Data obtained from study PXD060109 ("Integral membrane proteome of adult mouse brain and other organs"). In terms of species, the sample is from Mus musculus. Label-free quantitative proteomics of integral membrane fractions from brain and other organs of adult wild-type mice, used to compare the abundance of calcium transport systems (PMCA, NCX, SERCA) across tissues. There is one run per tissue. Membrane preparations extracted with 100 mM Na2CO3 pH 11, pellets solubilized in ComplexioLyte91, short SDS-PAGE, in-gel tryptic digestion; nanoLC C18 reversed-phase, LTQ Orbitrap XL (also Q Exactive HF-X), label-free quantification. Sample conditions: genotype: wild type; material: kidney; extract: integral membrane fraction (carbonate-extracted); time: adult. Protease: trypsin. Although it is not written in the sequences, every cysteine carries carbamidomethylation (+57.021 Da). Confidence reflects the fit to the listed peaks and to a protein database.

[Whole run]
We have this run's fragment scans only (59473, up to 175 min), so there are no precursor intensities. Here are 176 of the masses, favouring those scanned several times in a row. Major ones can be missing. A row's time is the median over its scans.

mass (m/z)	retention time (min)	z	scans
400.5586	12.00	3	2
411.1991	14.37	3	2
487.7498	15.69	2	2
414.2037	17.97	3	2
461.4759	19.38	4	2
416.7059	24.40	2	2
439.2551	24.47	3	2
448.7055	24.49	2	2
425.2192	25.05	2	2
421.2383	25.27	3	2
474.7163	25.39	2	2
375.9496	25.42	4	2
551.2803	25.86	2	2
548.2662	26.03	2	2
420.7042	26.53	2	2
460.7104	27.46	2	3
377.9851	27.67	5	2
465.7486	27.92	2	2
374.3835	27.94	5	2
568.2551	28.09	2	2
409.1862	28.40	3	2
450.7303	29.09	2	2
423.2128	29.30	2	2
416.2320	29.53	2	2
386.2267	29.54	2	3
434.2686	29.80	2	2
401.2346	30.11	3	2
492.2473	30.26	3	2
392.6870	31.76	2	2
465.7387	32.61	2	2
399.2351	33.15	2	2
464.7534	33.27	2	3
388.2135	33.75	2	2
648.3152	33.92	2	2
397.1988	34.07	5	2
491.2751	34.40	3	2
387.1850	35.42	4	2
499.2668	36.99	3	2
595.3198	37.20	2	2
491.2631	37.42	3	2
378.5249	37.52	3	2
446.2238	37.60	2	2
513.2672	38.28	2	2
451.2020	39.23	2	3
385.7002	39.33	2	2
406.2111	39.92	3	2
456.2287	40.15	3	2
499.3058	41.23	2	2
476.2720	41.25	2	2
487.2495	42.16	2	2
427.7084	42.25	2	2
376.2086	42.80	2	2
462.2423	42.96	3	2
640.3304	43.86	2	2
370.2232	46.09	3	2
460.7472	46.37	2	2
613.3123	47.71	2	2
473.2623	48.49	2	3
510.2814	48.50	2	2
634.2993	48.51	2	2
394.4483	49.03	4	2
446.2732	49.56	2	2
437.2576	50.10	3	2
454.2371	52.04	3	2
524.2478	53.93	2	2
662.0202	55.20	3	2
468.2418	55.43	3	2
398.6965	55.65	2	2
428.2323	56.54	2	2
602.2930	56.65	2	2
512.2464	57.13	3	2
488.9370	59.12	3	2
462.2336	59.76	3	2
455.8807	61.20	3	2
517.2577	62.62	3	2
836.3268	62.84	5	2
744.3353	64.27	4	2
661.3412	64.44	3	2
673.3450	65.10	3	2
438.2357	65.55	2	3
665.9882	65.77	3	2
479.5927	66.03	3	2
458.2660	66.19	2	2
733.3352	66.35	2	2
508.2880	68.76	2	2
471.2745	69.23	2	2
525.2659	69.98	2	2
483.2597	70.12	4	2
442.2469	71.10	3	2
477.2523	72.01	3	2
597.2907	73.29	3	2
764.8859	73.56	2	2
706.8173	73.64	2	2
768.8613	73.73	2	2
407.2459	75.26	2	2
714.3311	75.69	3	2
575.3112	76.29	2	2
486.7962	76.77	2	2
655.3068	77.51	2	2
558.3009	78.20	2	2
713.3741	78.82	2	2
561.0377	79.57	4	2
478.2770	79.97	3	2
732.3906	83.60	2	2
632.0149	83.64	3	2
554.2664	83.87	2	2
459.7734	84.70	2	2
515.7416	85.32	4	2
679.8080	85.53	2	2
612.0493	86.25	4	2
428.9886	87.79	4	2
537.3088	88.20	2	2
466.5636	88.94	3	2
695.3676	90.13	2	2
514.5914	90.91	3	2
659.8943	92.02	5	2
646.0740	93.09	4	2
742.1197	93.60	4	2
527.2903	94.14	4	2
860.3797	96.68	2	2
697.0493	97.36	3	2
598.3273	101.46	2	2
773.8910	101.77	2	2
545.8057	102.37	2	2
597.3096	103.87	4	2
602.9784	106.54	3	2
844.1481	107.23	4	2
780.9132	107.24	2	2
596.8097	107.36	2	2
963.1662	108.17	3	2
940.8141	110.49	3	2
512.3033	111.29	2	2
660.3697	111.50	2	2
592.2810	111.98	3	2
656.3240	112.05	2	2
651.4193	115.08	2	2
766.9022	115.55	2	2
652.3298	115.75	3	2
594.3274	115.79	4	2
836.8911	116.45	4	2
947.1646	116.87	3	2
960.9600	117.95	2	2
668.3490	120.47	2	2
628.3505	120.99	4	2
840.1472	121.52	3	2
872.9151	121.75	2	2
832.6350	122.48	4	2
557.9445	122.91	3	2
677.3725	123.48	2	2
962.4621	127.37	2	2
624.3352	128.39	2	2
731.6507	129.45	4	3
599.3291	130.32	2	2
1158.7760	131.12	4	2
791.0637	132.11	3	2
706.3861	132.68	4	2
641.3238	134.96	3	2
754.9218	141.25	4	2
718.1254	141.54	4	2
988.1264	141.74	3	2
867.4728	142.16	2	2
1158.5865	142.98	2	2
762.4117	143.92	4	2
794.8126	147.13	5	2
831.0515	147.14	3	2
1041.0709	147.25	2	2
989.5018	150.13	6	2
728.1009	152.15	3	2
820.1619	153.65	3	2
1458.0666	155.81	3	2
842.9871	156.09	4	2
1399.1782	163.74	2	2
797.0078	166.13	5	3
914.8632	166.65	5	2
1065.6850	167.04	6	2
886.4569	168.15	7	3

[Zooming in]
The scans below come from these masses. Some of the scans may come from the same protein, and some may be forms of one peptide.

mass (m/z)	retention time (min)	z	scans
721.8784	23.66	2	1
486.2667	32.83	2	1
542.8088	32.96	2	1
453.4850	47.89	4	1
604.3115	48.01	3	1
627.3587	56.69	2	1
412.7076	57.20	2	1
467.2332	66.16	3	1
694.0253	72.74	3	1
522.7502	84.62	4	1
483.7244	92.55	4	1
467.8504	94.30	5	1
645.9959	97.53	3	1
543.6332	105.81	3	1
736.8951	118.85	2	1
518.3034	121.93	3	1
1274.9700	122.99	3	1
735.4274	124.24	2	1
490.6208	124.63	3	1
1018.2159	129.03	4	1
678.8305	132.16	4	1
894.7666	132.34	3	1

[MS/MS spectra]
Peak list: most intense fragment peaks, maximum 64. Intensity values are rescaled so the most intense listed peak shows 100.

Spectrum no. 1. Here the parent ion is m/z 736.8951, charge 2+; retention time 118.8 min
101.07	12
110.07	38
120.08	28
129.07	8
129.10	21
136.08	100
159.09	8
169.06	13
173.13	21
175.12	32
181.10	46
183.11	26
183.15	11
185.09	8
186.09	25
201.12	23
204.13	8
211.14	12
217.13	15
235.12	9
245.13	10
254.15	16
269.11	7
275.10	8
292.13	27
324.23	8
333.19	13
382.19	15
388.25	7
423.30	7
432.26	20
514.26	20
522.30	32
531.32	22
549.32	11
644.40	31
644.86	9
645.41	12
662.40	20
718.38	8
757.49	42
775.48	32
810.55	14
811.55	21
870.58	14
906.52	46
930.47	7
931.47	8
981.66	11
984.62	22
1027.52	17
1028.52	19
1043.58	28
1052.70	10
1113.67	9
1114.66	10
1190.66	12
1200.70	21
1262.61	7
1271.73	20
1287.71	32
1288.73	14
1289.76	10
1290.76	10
Leading candidate: GQPFHMILFLNR (prob. 0.99)
From: Protein-glutamine gamma-glutamyltransferase K (Tgm1, Q9JLF6)
Fragment matches: 101.07 immonium Q, 110.07 immonium H, 120.08 immonium F, 169.06 b2-17, 175.12 y1, 186.09 b2, 382.19 PFH internal, 522.30 y8^2, 549.32 y4, 662.40 y5, 775.48 y6, 906.52 y7, 1043.58 y8, 1190.66 y9, 1287.71 y10

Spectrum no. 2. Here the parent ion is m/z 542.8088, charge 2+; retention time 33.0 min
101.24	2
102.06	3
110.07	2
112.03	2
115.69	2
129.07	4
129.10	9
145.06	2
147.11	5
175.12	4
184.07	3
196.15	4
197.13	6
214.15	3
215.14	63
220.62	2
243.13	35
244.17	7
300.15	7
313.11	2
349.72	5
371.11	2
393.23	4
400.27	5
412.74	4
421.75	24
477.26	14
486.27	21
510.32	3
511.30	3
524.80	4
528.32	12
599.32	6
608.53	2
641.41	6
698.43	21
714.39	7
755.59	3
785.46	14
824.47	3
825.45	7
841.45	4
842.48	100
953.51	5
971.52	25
Leading candidate: LEGSGLQRPK (prob. 0.99)
From: Protein-glutamine gamma-glutamyltransferase K (Tgm1, Q9JLF6)
Fragment matches: 102.06 immonium E, 129.10 y1-18, 145.06 GS internal, 147.11 y1, 215.14 a2, 243.13 b2, 244.17 y2, 300.15 b3, 349.72 y6^2, 393.23 y7^2, 412.74 y8-18^2, 421.75 y8^2, 477.26 y9-18^2, 486.27 y9^2, 511.30 y4-17, 528.32 y4, 641.41 y5, 698.43 y6, 785.46 y7, 824.47 y8-18, 825.45 y8-17, 841.45 b8, 842.48 y8, 953.51 y9-18, 971.52 y9

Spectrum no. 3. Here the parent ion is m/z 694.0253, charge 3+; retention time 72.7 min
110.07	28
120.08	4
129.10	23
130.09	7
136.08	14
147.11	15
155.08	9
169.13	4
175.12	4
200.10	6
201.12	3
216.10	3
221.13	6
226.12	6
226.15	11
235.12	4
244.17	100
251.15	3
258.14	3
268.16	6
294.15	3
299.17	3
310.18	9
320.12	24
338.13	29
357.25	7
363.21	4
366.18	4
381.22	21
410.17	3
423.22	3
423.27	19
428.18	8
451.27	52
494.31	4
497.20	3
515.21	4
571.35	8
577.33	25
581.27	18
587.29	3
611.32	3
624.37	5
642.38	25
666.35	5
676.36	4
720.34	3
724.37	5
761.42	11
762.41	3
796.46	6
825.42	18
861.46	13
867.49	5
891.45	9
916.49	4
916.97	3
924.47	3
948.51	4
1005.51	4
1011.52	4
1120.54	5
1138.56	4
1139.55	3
Leading candidate: KEVTLAPGASDSVTM[+15.9949]PVAYK (prob. 0.99)
From: Protein-glutamine gamma-glutamyltransferase K (Tgm1, Q9JLF6)
Fragment matches: 129.10 y1-18, 130.09 y1-17, 136.08 immonium Y, 147.11 y1, 216.10 GAS internal, 226.12 APG internal, 258.14 b2, 268.16 PVA internal, 310.18 y2, 428.18 PGASD internal, 515.21 PGASDS internal, 571.35 b5, 577.33 y5, 624.37 b6-18, 642.38 b6, 724.37 y6, 761.42 y7-64, 796.46 b8, 825.42 y7, 867.49 b9, 1011.52 y9, 1138.56 b12-18, 1139.55 b12-17

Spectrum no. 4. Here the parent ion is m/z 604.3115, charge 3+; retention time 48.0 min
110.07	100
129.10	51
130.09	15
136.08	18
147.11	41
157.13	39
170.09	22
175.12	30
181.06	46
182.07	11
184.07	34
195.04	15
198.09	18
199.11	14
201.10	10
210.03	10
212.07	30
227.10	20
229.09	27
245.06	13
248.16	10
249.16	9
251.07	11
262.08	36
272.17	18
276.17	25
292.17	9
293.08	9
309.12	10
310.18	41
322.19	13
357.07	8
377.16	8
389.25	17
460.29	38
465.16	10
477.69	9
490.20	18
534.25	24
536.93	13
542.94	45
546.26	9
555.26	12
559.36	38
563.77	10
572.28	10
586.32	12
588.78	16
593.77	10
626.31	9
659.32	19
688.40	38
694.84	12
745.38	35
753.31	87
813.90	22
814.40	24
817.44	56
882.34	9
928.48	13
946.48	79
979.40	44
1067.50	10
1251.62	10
Leading candidate: AIHSNNREDITHIYK (prob. 0.90)
From: Protein-glutamine gamma-glutamyltransferase K (Tgm1, Q9JLF6)
Fragment matches: 110.07 immonium H, 129.10 y1-18, 130.09 y1-17, 136.08 immonium Y, 147.11 y1, 157.13 a2, 292.17 y2-18, 310.18 y2, 322.19 b3, 542.94 y13^3, 626.31 b11^2, 694.84 b12^2, 745.38 y12^2, 813.90 y13^2, 814.40 y13^2 iso1, 1251.62 b11
Probable co-eluting peptide: NM[+15.9949]EEEVAITR, 2+, precursor 604.28. Ions: 175.12 y1, 262.08 b2, 276.17 y2, 389.25 y3, 460.29 y4, 559.36 y5, 688.40 y6, 817.44 y7, 946.48 y8

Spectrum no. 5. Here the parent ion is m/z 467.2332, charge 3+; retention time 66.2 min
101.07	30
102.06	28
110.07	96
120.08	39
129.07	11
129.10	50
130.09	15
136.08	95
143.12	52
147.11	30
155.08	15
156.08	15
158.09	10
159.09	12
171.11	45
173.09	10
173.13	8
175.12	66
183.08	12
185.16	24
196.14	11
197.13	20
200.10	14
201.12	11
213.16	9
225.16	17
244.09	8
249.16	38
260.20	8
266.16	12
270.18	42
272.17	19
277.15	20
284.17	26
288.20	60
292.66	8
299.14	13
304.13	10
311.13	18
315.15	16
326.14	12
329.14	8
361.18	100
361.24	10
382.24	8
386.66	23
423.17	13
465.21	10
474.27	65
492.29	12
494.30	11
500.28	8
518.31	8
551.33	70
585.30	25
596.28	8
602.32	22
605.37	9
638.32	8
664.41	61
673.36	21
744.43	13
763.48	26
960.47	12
Leading candidate: IYYGTEAQIGER (prob. 0.99)
From: Protein-glutamine gamma-glutamyltransferase K (Tgm1, Q9JLF6)
Fragment matches: 101.07 immonium Q, 102.06 immonium E, 136.08 immonium Y, 158.09 y1-17, 175.12 y1, 249.16 a2, 277.15 b2, 292.66 y5-18^2, 311.13 EAQ-18 internal, 329.14 EAQ internal, 361.18 y3, 474.27 y4, 585.30 y5-17, 602.32 y5, 673.36 y6, 960.47 y9

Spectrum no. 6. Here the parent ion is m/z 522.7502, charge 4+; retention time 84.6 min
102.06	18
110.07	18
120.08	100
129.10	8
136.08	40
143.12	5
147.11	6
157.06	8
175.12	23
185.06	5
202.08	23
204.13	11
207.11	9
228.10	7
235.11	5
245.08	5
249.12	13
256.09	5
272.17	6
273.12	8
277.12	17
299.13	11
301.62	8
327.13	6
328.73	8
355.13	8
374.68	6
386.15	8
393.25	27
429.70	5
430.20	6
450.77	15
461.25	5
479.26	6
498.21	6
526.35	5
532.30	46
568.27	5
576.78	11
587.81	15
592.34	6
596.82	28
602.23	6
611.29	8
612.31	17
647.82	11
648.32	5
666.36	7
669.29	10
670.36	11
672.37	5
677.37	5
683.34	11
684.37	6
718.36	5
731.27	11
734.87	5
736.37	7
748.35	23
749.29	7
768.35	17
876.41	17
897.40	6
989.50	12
Leading candidate: EHHTDEFEYDELIVRR (prob. 0.99)
From: Protein-glutamine gamma-glutamyltransferase K (Tgm1, Q9JLF6)
Fragment matches: 102.06 a1, 110.07 immonium H, 120.08 immonium F, 136.08 immonium Y, 175.12 y1, 245.08 DE internal, 249.12 EF-28 internal, 277.12 EF internal, 301.62 b5-18^2, 328.73 y5^2, 386.15 b3-18, 393.25 y6^2, 450.77 y7^2, 526.35 y4-17, 532.30 y8^2, 587.81 y9-18^2, 596.82 y9^2, 602.23 b5-18, 670.36 y10^2, 731.27 b6-18, 734.87 y11^2, 749.29 b6

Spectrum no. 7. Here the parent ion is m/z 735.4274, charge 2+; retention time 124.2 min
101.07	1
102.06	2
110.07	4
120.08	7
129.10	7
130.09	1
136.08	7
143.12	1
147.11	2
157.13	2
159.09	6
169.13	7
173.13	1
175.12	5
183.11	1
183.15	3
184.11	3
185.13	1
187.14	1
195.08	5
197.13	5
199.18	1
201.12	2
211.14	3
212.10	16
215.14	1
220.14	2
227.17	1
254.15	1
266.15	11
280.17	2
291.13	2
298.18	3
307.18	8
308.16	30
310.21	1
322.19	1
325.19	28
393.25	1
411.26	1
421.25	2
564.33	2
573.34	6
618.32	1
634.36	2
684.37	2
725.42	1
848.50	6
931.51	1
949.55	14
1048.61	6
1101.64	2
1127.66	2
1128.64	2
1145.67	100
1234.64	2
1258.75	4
Leading candidate: NPLPVTLTNVVFR (prob. 0.99)
From: Protein-glutamine gamma-glutamyltransferase K (Tgm1, Q9JLF6)
Fragment matches: 120.08 immonium F, 169.13 PV-28 internal, 173.13 VT-28 internal, 175.12 y1, 183.11 VT-18 internal, 183.15 PL-28 internal, 184.11 a2, 187.14 TL-28 internal, 195.08 b2-17, 197.13 PV internal, 201.12 VT internal, 211.14 PL internal, 212.10 b2, 215.14 TL internal, 280.17 PVT-18 internal, 298.18 PVT internal, 307.18 b3-18, 308.16 b3-17, 310.21 LPV internal, 322.19 y2, 325.19 b3, 411.26 LPVT internal, 421.25 y3, 564.33 y10-18^2, 573.34 y10^2, 634.36 y5, 848.50 y7, 949.55 y8, 1048.61 y9, 1127.66 y10-18, 1128.64 y10-17, 1145.67 y10, 1258.75 y11

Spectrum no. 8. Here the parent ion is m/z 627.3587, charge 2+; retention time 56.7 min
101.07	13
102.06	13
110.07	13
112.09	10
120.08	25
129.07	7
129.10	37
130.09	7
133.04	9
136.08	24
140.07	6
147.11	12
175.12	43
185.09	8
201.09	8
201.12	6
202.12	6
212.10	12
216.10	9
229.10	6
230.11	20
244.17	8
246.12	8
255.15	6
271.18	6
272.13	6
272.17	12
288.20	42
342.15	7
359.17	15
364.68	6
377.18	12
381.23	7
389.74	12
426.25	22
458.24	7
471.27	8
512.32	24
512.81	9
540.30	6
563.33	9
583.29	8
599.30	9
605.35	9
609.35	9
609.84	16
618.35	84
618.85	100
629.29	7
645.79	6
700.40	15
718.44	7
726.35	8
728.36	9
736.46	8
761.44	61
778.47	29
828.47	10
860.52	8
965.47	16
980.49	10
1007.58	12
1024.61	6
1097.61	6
Leading candidate: QTFVPVRPGPR (prob. 0.99)
From: Protein-glutamine gamma-glutamyltransferase K (Tgm1, Q9JLF6)
Fragment matches: 101.07 a1, 112.09 immonium R-17, 120.08 immonium F, 175.12 y1, 202.12 a2, 212.10 b2-18, 230.11 b2, 255.15 y2-17, 272.17 y2, 359.17 b3-18, 377.18 b3, 381.23 y7-17^2, 389.74 y7^2, 426.25 y4, 458.24 b4-18, 512.81 y9^2, 540.30 b10^2, 563.33 y10^2, 618.35 p-18^2, 618.85 p-17^2, 761.44 y7-17, 778.47 y7, 828.47 b7, 860.52 y8-17, 1007.58 y9-17, 1024.61 y9

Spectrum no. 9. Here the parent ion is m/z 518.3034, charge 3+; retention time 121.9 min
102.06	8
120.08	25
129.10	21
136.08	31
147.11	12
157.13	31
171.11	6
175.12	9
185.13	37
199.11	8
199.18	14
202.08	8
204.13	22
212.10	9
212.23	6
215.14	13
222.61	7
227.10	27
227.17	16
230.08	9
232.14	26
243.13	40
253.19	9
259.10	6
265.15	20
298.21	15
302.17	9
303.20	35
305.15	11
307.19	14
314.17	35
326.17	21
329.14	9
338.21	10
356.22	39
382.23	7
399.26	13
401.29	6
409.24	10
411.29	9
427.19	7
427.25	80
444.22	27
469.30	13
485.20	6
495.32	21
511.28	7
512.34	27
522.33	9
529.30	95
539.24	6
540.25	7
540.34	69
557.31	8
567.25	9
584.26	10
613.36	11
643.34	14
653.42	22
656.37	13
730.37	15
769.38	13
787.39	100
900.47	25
Leading candidate: IALELLIGSNPEVGK (prob. 0.99)
From: Protein-glutamine gamma-glutamyltransferase K (Tgm1, Q9JLF6)
Fragment matches: 102.06 immonium E, 129.10 y1-18, 147.11 y1, 157.13 a2, 171.11 IG internal, 185.13 b2, 199.11 PE-28 internal, 199.18 LL-28 internal, 202.08 SN internal, 204.13 y2, 212.10 NP internal, 215.14 LE-28 internal, 227.10 PE internal, 227.17 LL internal, 243.13 LE internal, 259.10 GSN internal, 265.15 y5^2, 298.21 b3, 303.20 y3, 314.17 ALE internal, 326.17 PEV internal, 338.21 LEL-18 internal, 356.22 LEL internal, 399.26 a4, 409.24 b4-18, 427.25 b4, 469.30 LELL internal, 511.28 y5-18, 512.34 a5, 522.33 b5-18, 529.30 y5, 540.34 b5, 643.34 y6, 653.42 b6, 730.37 y7, 769.38 y8-18, 787.39 y8, 900.47 y9

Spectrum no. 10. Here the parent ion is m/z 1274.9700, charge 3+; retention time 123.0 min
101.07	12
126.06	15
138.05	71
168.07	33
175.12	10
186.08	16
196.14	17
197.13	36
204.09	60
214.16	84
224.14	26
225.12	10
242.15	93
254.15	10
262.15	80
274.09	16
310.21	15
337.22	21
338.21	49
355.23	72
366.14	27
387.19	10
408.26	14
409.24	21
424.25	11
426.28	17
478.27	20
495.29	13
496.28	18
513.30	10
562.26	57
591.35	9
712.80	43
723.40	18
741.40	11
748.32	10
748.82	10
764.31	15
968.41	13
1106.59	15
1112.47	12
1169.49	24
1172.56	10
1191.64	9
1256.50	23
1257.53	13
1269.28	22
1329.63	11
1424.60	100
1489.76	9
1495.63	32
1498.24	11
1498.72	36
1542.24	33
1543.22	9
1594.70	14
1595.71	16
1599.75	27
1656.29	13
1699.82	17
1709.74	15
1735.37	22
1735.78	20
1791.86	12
Leading candidate: QLIASLDSPQLSQVHGVIQVDVAPASGGSGFSDAGGDSR (prob. 0.90)
From: Protein-glutamine gamma-glutamyltransferase K (Tgm1, Q9JLF6)
Fragment matches: 101.07 a1, 175.12 y1, 214.16 a2, 224.14 b2-18, 225.12 b2-17, 242.15 b2, 262.15 y2, 337.22 b3-18, 338.21 b3-17, 355.23 b3, 387.19 ASLD internal, 408.26 b4-18, 409.24 b4-17, 426.28 b4, 495.29 b5-18, 496.28 b5-17, 513.30 b5, 562.26 y6, 712.80 y16^2, 723.40 b7-18, 748.32 y17^2, 748.82 y17^2 iso1, 764.31 y8, 968.41 y10, 1106.59 b21-17^2, 1112.47 y12, 1169.49 y13, 1191.64 b23-17^2, 1256.50 y14, 1269.28 p-17^3, 1424.60 y16, 1495.63 y17, 1498.24 y31^2, 1594.70 y18, 1595.71 y18 iso1, 1709.74 y19

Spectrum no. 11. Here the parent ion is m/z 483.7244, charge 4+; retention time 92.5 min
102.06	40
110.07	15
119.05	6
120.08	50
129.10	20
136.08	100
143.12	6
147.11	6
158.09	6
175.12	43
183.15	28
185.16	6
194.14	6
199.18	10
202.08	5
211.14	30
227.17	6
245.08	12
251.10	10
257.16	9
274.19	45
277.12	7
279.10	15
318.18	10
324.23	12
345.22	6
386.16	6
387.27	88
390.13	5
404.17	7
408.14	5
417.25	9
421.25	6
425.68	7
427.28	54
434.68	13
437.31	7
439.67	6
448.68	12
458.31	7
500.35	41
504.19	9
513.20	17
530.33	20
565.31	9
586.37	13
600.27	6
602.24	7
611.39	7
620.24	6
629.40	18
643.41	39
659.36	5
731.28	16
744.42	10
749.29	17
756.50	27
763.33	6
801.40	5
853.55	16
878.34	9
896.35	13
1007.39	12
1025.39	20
Leading candidate: EHHTDEFEYDELIVR (prob. 0.99)
From: Protein-glutamine gamma-glutamyltransferase K (Tgm1, Q9JLF6)
Fragment matches: 102.06 a1, 110.07 immonium H, 120.08 immonium F, 136.08 immonium Y, 158.09 y1-17, 175.12 y1, 194.14 y3^2, 199.18 LI-28 internal, 227.17 LI internal, 245.08 DE internal, 251.10 YD-28 internal, 257.16 y2-17, 274.19 y2, 277.12 EF internal, 279.10 YD internal, 386.16 b3-18, 387.27 y3, 390.13 EYD-18 internal, 404.17 b3, 408.14 EYD internal, 439.67 b7-18^2, 448.68 b7^2, 500.35 y4, 504.19 b8-18^2, 513.20 b8^2, 602.24 b5-18, 611.39 y5-18, 620.24 b5, 629.40 y5, 731.28 b6-18, 744.42 y6, 749.29 b6, 878.34 b7-18, 896.35 b7, 1007.39 b8-18, 1025.39 b8

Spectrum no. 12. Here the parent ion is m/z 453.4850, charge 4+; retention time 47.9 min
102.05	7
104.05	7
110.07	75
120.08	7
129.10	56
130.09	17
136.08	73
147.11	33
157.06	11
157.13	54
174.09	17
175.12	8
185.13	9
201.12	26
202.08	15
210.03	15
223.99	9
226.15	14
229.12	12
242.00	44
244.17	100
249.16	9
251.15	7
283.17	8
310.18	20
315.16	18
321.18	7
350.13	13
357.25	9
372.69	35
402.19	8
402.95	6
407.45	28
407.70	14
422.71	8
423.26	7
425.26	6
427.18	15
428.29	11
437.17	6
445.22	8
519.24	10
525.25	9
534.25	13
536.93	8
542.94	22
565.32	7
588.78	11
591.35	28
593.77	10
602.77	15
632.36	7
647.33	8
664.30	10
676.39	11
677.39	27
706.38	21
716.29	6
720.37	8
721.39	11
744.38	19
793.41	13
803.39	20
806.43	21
The same neutral mass as scan 4, in a different charge state and at about the same time. Recurring here: that scan's y1, y2 and y13^3.
Leading candidate: AIHSNNREDITHIYK (prob. 0.90)
From: Protein-glutamine gamma-glutamyltransferase K (Tgm1, Q9JLF6)
Fragment matches: 102.05 immonium E, 110.07 immonium H, 129.10 y1-18, 130.09 y1-17, 136.08 immonium Y, 147.11 y1, 157.13 a2, 185.13 b2, 310.18 y2, 407.45 y13^4, 407.70 y13^4 iso1, 423.26 y3, 519.24 b9^2, 542.94 y13^3, 793.41 b7

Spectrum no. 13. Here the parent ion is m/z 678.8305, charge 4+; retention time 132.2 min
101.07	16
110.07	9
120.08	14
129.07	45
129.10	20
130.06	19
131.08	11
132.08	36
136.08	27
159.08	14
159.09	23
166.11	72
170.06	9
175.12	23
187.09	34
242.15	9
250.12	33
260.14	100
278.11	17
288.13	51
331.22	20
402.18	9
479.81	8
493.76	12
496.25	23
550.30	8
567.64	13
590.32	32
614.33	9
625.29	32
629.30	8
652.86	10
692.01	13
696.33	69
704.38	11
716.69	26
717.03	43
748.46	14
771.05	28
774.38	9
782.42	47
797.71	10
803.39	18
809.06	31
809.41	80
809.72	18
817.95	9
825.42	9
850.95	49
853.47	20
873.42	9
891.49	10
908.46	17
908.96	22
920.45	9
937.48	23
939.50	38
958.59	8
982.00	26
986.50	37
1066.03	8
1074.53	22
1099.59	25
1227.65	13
Leading candidate: TWNYGQFDHGVLDACLYILDRR (prob. 0.99)
From: Protein-glutamine gamma-glutamyltransferase K (Tgm1, Q9JLF6)
Fragment matches: 101.07 immonium Q, 110.07 immonium H, 120.08 immonium F, 136.08 immonium Y, 159.09 immonium W, 166.11 y2^2, 175.12 y1, 250.12 NY-28 internal, 260.14 a2, 278.11 NY internal, 288.13 b2, 331.22 y2, 402.18 b3, 567.64 y14^3, 590.32 y9^2, 704.38 y11^2, 716.69 y18^3, 717.03 y18^3 iso1, 771.05 y19^3, 782.42 y13^2, 809.06 y20^3, 850.95 y14^2, 908.46 y15^2, 908.96 y15^2 iso1, 982.00 y16^2, 1066.03 y18-17^2, 1074.53 y18^2

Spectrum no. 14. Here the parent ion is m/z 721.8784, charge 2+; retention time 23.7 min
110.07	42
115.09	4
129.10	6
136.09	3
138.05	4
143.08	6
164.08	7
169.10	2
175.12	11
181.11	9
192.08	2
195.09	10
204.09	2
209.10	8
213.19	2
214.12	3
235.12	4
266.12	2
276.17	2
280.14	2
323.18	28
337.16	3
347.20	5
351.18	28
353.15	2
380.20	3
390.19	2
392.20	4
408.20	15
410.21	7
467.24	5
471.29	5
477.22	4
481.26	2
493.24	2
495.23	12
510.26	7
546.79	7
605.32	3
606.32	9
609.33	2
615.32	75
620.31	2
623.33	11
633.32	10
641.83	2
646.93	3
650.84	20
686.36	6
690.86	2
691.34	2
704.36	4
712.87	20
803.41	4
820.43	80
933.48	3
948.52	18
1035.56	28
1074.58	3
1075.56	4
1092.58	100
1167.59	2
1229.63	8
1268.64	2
Leading candidate: AAAHGSKPNVYATR (prob. 0.99)
From: Protein-glutamine gamma-glutamyltransferase K (Tgm1, Q9JLF6)
Fragment matches: 110.07 immonium H, 115.09 a2, 143.08 b2, 175.12 y1, 181.11 AH-28 internal, 195.09 HG internal, 209.10 AH internal, 214.12 b3, 266.12 AHG internal, 276.17 y2, 280.14 AAH internal, 323.18 a4, 337.16 AAHG internal, 347.20 y3, 351.18 b4, 353.15 AHGS internal, 380.20 a5, 390.19 b5-18, 408.20 b5, 410.21 HGSK internal, 467.24 a6, 477.22 b6-18, 493.24 y4-17, 495.23 b6, 510.26 y4, 546.79 y10^2, 605.32 b7-18, 606.32 y11-18^2, 609.33 y5, 615.32 y11^2, 623.33 b7, 641.83 y12-18^2, 650.84 y12^2, 686.36 y13^2, 712.87 p-18^2, 803.41 y7-17, 820.43 y7, 933.48 b10, 948.52 y8, 1035.56 y9, 1074.58 y10-18, 1075.56 y10-17, 1092.58 y10, 1167.59 b12, 1229.63 y11, 1268.64 b13

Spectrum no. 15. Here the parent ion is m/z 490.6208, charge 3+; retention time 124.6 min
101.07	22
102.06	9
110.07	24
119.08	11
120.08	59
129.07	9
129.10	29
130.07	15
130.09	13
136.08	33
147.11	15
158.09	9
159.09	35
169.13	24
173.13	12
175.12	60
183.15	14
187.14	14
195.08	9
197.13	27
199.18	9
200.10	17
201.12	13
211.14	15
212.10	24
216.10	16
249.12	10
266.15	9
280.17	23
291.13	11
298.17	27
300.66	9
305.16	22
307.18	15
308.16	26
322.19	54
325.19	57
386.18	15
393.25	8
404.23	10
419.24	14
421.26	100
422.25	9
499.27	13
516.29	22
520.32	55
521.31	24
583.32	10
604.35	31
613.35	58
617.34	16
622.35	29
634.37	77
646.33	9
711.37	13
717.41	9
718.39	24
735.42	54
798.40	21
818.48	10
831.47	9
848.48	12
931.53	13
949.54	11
The same neutral mass as scan 7, in a different charge state and at about the same time. Recurring here: scan 7's b2, b3, y1, y2, y3, y5 and y8.
Leading candidate: NPLPVTLTNVVFR (prob. 0.99)
From: Protein-glutamine gamma-glutamyltransferase K (Tgm1, Q9JLF6)
Fragment matches: 120.08 immonium F, 158.09 y1-17, 169.13 PV-28 internal, 173.13 VT-28 internal, 175.12 y1, 183.15 PL-28 internal, 195.08 b2-17, 197.13 PV internal, 201.12 VT internal, 211.14 PL internal, 212.10 b2, 216.10 TN internal, 280.17 PVT-18 internal, 298.17 PVT internal, 305.16 y2-17, 307.18 b3-18, 308.16 b3-17, 322.19 y2, 325.19 b3, 404.23 b4-18, 421.26 y3, 516.29 y9-17^2, 520.32 y4, 521.31 b5, 604.35 b6-18, 617.34 y5-17, 622.35 b6, 634.37 y5, 717.41 y6-18, 718.39 y6-17, 735.42 y6, 818.48 b8-18, 831.47 y7-17, 931.53 y8-18, 949.54 y8

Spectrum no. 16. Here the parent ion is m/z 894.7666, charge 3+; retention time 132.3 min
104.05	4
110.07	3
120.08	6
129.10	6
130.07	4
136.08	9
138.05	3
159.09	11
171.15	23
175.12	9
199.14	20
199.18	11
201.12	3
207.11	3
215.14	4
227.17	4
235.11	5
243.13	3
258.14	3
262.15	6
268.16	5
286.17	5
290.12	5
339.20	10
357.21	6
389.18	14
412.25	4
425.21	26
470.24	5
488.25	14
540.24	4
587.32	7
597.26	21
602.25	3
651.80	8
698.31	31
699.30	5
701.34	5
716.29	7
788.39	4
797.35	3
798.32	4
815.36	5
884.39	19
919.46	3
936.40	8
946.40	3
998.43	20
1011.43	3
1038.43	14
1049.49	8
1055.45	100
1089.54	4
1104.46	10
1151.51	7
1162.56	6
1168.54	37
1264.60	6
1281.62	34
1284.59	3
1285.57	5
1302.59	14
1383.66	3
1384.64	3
Leading candidate: VVSAMVNSLDDNGVLIGNWTGDYSR (prob. 0.99)
From: Protein-glutamine gamma-glutamyltransferase K (Tgm1, Q9JLF6)
Fragment matches: 104.05 immonium M, 136.08 immonium Y, 159.09 immonium W, 171.15 a2, 175.12 y1, 199.14 b2, 199.18 LI-28 internal, 201.12 SL internal, 227.17 LI internal, 258.14 VSA internal, 262.15 y2, 268.16 b3-18, 286.17 b3, 290.12 SAM internal, 339.20 b4-18, 357.21 b4, 389.18 VSAM internal, 425.21 y3, 470.24 b5-18, 488.25 b5, 540.24 y4, 587.32 b6, 597.26 y5, 698.31 y6, 788.39 b8, 884.39 y7, 998.43 y8, 1038.43 y9-17, 1055.45 y9, 1151.51 y10-17, 1168.54 y10, 1264.60 y11-17, 1281.62 y11, 1284.59 b13-18, 1285.57 b13-17, 1302.59 b13, 1383.66 b14-18, 1384.64 b14-17

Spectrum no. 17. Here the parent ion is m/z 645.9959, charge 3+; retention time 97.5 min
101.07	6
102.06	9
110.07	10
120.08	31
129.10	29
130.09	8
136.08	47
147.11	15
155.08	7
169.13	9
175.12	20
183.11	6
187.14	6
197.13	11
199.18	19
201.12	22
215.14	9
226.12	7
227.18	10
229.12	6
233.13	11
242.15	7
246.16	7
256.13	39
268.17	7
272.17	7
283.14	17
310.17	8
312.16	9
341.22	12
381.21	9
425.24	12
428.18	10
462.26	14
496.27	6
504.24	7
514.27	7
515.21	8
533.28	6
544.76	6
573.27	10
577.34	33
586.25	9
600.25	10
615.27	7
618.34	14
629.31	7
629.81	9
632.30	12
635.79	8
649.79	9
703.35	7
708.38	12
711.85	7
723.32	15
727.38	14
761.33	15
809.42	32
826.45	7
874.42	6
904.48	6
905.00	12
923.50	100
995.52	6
Compared with scan 3, the neutral mass is about 144.09 Da lighter. The peaks in common include scan 3's y1, y2 and y5.
Leading candidate: EVTLAPGASDSVTMPVAYK (prob. 0.99)
From: Protein-glutamine gamma-glutamyltransferase K (Tgm1, Q9JLF6)
Fragment matches: 102.06 a1, 129.10 y1-18, 130.09 y1-17, 136.08 immonium Y, 147.11 y1, 201.12 a2, 226.12 APG internal, 229.12 b2, 268.17 PVA internal, 310.17 y2, 312.16 b3-18, 381.21 y3, 425.24 b4-18, 428.18 PGASD internal, 496.27 b5-18, 515.21 PGASDS internal, 577.34 y5, 708.38 y6, 711.85 y14^2, 809.42 y7, 995.52 y9

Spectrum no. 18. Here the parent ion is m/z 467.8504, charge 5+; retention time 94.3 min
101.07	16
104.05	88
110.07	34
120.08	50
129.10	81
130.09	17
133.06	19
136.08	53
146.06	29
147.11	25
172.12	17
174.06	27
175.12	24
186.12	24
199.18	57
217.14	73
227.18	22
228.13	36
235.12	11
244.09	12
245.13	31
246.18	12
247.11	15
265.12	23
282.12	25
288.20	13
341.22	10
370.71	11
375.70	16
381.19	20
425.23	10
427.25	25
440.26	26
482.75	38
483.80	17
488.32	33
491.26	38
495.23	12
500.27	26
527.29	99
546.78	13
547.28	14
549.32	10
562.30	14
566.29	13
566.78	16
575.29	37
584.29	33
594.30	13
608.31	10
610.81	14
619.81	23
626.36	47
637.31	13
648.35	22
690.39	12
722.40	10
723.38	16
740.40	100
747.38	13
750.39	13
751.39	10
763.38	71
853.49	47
Leading candidate: EYKPHLVDQGAMLLNVSGHVK (prob. 0.99)
From: Protein-glutamine gamma-glutamyltransferase K (Tgm1, Q9JLF6)
Fragment matches: 101.07 immonium Q, 104.05 immonium M, 110.07 immonium H, 129.10 y1-18, 130.09 y1-17, 136.08 immonium Y, 147.11 y1, 199.18 LL-28 internal, 217.14 ML-28 internal, 227.18 LL internal, 228.13 LN internal, 244.09 DQ internal, 245.13 ML internal, 246.18 y2, 265.12 a2, 282.12 SGH internal, 341.22 LLN internal, 370.71 y7^2, 375.70 b6-18^2, 381.19 VSGH internal, 425.23 b7-18^2, 427.25 y8^2, 440.26 y4, 482.75 b8-18^2, 527.29 y5, 546.78 b9-18^2, 547.28 b9-18^2 iso1, 549.32 y10^2, 562.30 PHLVD internal, 575.29 b10-18^2, 584.29 b10^2, 610.81 b11-18^2, 619.81 b11^2, 626.36 y6, 637.31 b5-18, 722.40 y7-18, 723.38 y7-17, 740.40 y7, 750.39 b6-18, 853.49 y8

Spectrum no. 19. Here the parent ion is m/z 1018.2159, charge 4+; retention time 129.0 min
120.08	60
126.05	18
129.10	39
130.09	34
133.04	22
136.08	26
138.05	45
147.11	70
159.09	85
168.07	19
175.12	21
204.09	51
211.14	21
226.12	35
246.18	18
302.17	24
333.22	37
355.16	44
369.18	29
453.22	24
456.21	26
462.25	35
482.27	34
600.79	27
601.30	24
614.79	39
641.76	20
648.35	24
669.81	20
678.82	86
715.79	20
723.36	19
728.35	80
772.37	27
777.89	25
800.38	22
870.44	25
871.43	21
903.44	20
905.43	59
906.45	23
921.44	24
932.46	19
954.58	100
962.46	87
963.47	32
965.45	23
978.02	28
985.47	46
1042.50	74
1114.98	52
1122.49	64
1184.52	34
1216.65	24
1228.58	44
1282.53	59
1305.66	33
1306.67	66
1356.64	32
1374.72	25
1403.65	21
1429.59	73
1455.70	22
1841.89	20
Leading candidate: RPDLPSGFDGWQVVDATPQETSSGIFCCGPCSVESVK (prob. 0.99)
From: Protein-glutamine gamma-glutamyltransferase K (Tgm1, Q9JLF6)
Fragment matches: 120.08 immonium F, 129.10 y1-18, 130.09 y1-17, 133.04 immonium C(cam), 147.11 y1, 159.09 immonium W, 211.14 LP internal, 226.12 PQ internal, 246.18 y2, 333.22 y3, 355.16 PQE internal, 369.18 b3, 453.22 y8^2, 456.21 TPQE internal, 462.25 y4, 482.27 b4, 614.79 b11^2, 641.76 y11^2, 648.35 y6, 669.81 b12-18^2, 678.82 b12^2, 728.35 b13^2, 777.89 b14^2, 870.44 b8, 905.43 y8, 921.44 b17^2, 962.46 y9, 985.47 b9, 1042.50 b10, 1114.98 y20^2, 1122.49 y10, 1228.58 b11, 1282.53 y11, 1356.64 b12, 1429.59 y12, 1455.70 b13, 1841.89 b17

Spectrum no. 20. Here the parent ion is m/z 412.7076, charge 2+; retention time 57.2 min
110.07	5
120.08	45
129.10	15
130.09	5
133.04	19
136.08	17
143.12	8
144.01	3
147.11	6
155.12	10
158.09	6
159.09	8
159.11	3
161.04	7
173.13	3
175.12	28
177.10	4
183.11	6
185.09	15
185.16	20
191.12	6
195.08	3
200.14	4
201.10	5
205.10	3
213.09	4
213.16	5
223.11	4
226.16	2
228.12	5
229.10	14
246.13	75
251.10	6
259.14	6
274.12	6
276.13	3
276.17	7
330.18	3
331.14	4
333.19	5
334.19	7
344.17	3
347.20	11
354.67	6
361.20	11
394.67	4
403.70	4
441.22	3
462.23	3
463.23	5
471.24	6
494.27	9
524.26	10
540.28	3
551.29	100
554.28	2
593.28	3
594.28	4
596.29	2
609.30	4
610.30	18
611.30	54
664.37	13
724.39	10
Leading candidate: CLGFATR (prob. 0.99)
From: Protein-glutamine gamma-glutamyltransferase K (Tgm1, Q9JLF6)
Fragment matches: 120.08 immonium F, 133.04 a1, 158.09 y1-17, 175.12 y1, 177.10 GF-28 internal, 205.10 GF internal, 246.13 a2, 259.14 y2-17, 274.12 b2, 276.13 GFA internal, 276.17 y2, 330.18 y3-17, 331.14 b3, 347.20 y3, 403.70 p-18^2, 494.27 y4, 551.29 y5, 664.37 y6

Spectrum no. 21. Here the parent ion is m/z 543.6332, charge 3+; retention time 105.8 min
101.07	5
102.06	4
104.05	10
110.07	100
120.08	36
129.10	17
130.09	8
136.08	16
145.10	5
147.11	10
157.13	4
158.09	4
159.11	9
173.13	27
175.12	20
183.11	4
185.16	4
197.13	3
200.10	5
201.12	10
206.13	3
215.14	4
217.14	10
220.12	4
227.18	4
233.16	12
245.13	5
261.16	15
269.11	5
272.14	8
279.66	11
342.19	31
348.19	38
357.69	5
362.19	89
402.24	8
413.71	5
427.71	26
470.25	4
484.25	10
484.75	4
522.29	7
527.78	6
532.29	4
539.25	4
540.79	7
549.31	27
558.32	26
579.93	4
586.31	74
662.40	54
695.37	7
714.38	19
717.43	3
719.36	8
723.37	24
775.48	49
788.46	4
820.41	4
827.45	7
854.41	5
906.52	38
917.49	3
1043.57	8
Against scan 1, the neutral mass is about 156.10 Da heavier. The peaks in common include that scan's y1, y4, y5, y6, y7, y8 and y8^2. Shifted by that mass: that scan's b2 to 342.19 (b3 here).
Leading candidate: RGQPFHMILFLNR (prob. 0.99)
From: Protein-glutamine gamma-glutamyltransferase K (Tgm1, Q9JLF6)
Fragment matches: 101.07 immonium Q, 104.05 immonium M, 110.07 immonium H, 120.08 immonium F, 158.09 y1-17, 175.12 y1, 217.14 MI-28 internal, 220.12 b4^2, 227.18 IL internal, 233.16 LF-28 internal, 245.13 MI internal, 261.16 LF internal, 269.11 HM internal, 272.14 y2-17, 342.19 b3, 362.19 b6^2, 402.24 y3, 427.71 b7^2, 484.25 b8^2, 522.29 y8^2, 532.29 y4-17, 540.79 b9^2, 549.31 y4, 558.32 a5, 586.31 b5, 662.40 y5, 695.37 a6, 723.37 b6, 775.48 y6, 854.41 b7, 906.52 y7, 1043.57 y8

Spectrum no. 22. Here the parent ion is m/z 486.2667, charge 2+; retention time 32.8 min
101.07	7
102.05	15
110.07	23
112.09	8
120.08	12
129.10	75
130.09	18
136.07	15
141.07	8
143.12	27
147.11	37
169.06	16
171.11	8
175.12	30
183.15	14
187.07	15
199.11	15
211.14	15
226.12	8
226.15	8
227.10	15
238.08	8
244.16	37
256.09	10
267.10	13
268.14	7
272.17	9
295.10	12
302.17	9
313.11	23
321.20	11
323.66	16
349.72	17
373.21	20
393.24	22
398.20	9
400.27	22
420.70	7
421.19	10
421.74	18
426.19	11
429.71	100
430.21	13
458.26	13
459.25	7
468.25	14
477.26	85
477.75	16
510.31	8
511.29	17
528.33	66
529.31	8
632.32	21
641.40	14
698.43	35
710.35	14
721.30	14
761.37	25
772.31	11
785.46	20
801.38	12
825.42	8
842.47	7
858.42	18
Relative to scan 2, this peptide measures about 113.08 Da lighter. Shared peaks include scan 2's y4, y5, y6, y6^2, y7, y7^2, y8 and y8^2. Shifted by that mass: that scan's b3 to 187.07 (b2 here).
Leading candidate: EGSGLQRPK (prob. 0.99)
From: Protein-glutamine gamma-glutamyltransferase K (Tgm1, Q9JLF6)
Fragment matches: 101.07 immonium Q, 102.05 a1, 112.09 immonium R-17, 129.10 y1-18, 130.09 y1-17, 143.12 GL-28 internal, 147.11 y1, 169.06 b2-18, 171.11 GL internal, 187.07 b2, 226.15 y2-18, 244.16 y2, 256.09 b3-18, 313.11 b4-18, 321.20 y5^2, 349.72 y6^2, 393.24 y7^2, 400.27 y3, 421.74 y8^2, 426.19 b5-18, 477.26 p-18^2, 477.75 p-17^2, 510.31 y4-18, 511.29 y4-17, 528.33 y4, 641.40 y5, 698.43 y6, 710.35 b7-18, 785.46 y7, 825.42 b8, 842.47 y8

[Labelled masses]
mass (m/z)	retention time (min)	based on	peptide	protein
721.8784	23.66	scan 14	AAAHGSKPNVYATR	Tgm1
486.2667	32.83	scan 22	EGSGLQRPK	Tgm1
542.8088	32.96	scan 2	LEGSGLQRPK	Tgm1
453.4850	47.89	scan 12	AIHSNNREDITHIYK	Tgm1
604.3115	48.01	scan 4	AIHSNNREDITHIYK	Tgm1
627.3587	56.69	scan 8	QTFVPVRPGPR	Tgm1
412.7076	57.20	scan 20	CLGFATR	Tgm1
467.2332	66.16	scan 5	IYYGTEAQIGER	Tgm1
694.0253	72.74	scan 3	KEVTLAPGASDSVTM[+15.9949]PVAYK	Tgm1
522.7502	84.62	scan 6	EHHTDEFEYDELIVRR	Tgm1
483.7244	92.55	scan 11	EHHTDEFEYDELIVR	Tgm1
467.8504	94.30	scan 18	EYKPHLVDQGAMLLNVSGHVK	Tgm1
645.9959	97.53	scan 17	EVTLAPGASDSVTMPVAYK	Tgm1
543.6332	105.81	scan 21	RGQPFHMILFLNR	Tgm1
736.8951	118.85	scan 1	GQPFHMILFLNR	Tgm1
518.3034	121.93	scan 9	IALELLIGSNPEVGK	Tgm1
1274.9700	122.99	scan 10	QLIASLDSPQLSQVHGVIQVDVAPASGGSGFSDAGGDSR	Tgm1
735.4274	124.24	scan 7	NPLPVTLTNVVFR	Tgm1
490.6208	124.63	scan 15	NPLPVTLTNVVFR	Tgm1
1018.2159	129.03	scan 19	RPDLPSGFDGWQVVDATPQETSSGIFCCGPCSVESVK	Tgm1
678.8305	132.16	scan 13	TWNYGQFDHGVLDACLYILDRR	Tgm1
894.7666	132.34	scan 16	VVSAMVNSLDDNGVLIGNWTGDYSR	Tgm1

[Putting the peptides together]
- Scans 1, 2, 3, 4, 5, 6, 7, 8, 9, 10, 11, 12, 13, 14, 15, 16, 17, 18, 19, 20, 21 and 22: 20 peptides of Protein-glutamine gamma-glutamyltransferase K (Tgm1, Q9JLF6). These scans cover residues 127-154, 162-176, 274-307, 323-347, 389-395, 444-480, 530-544, 559-572, 633-673, 714-736 and 753-802 of its 815 residues.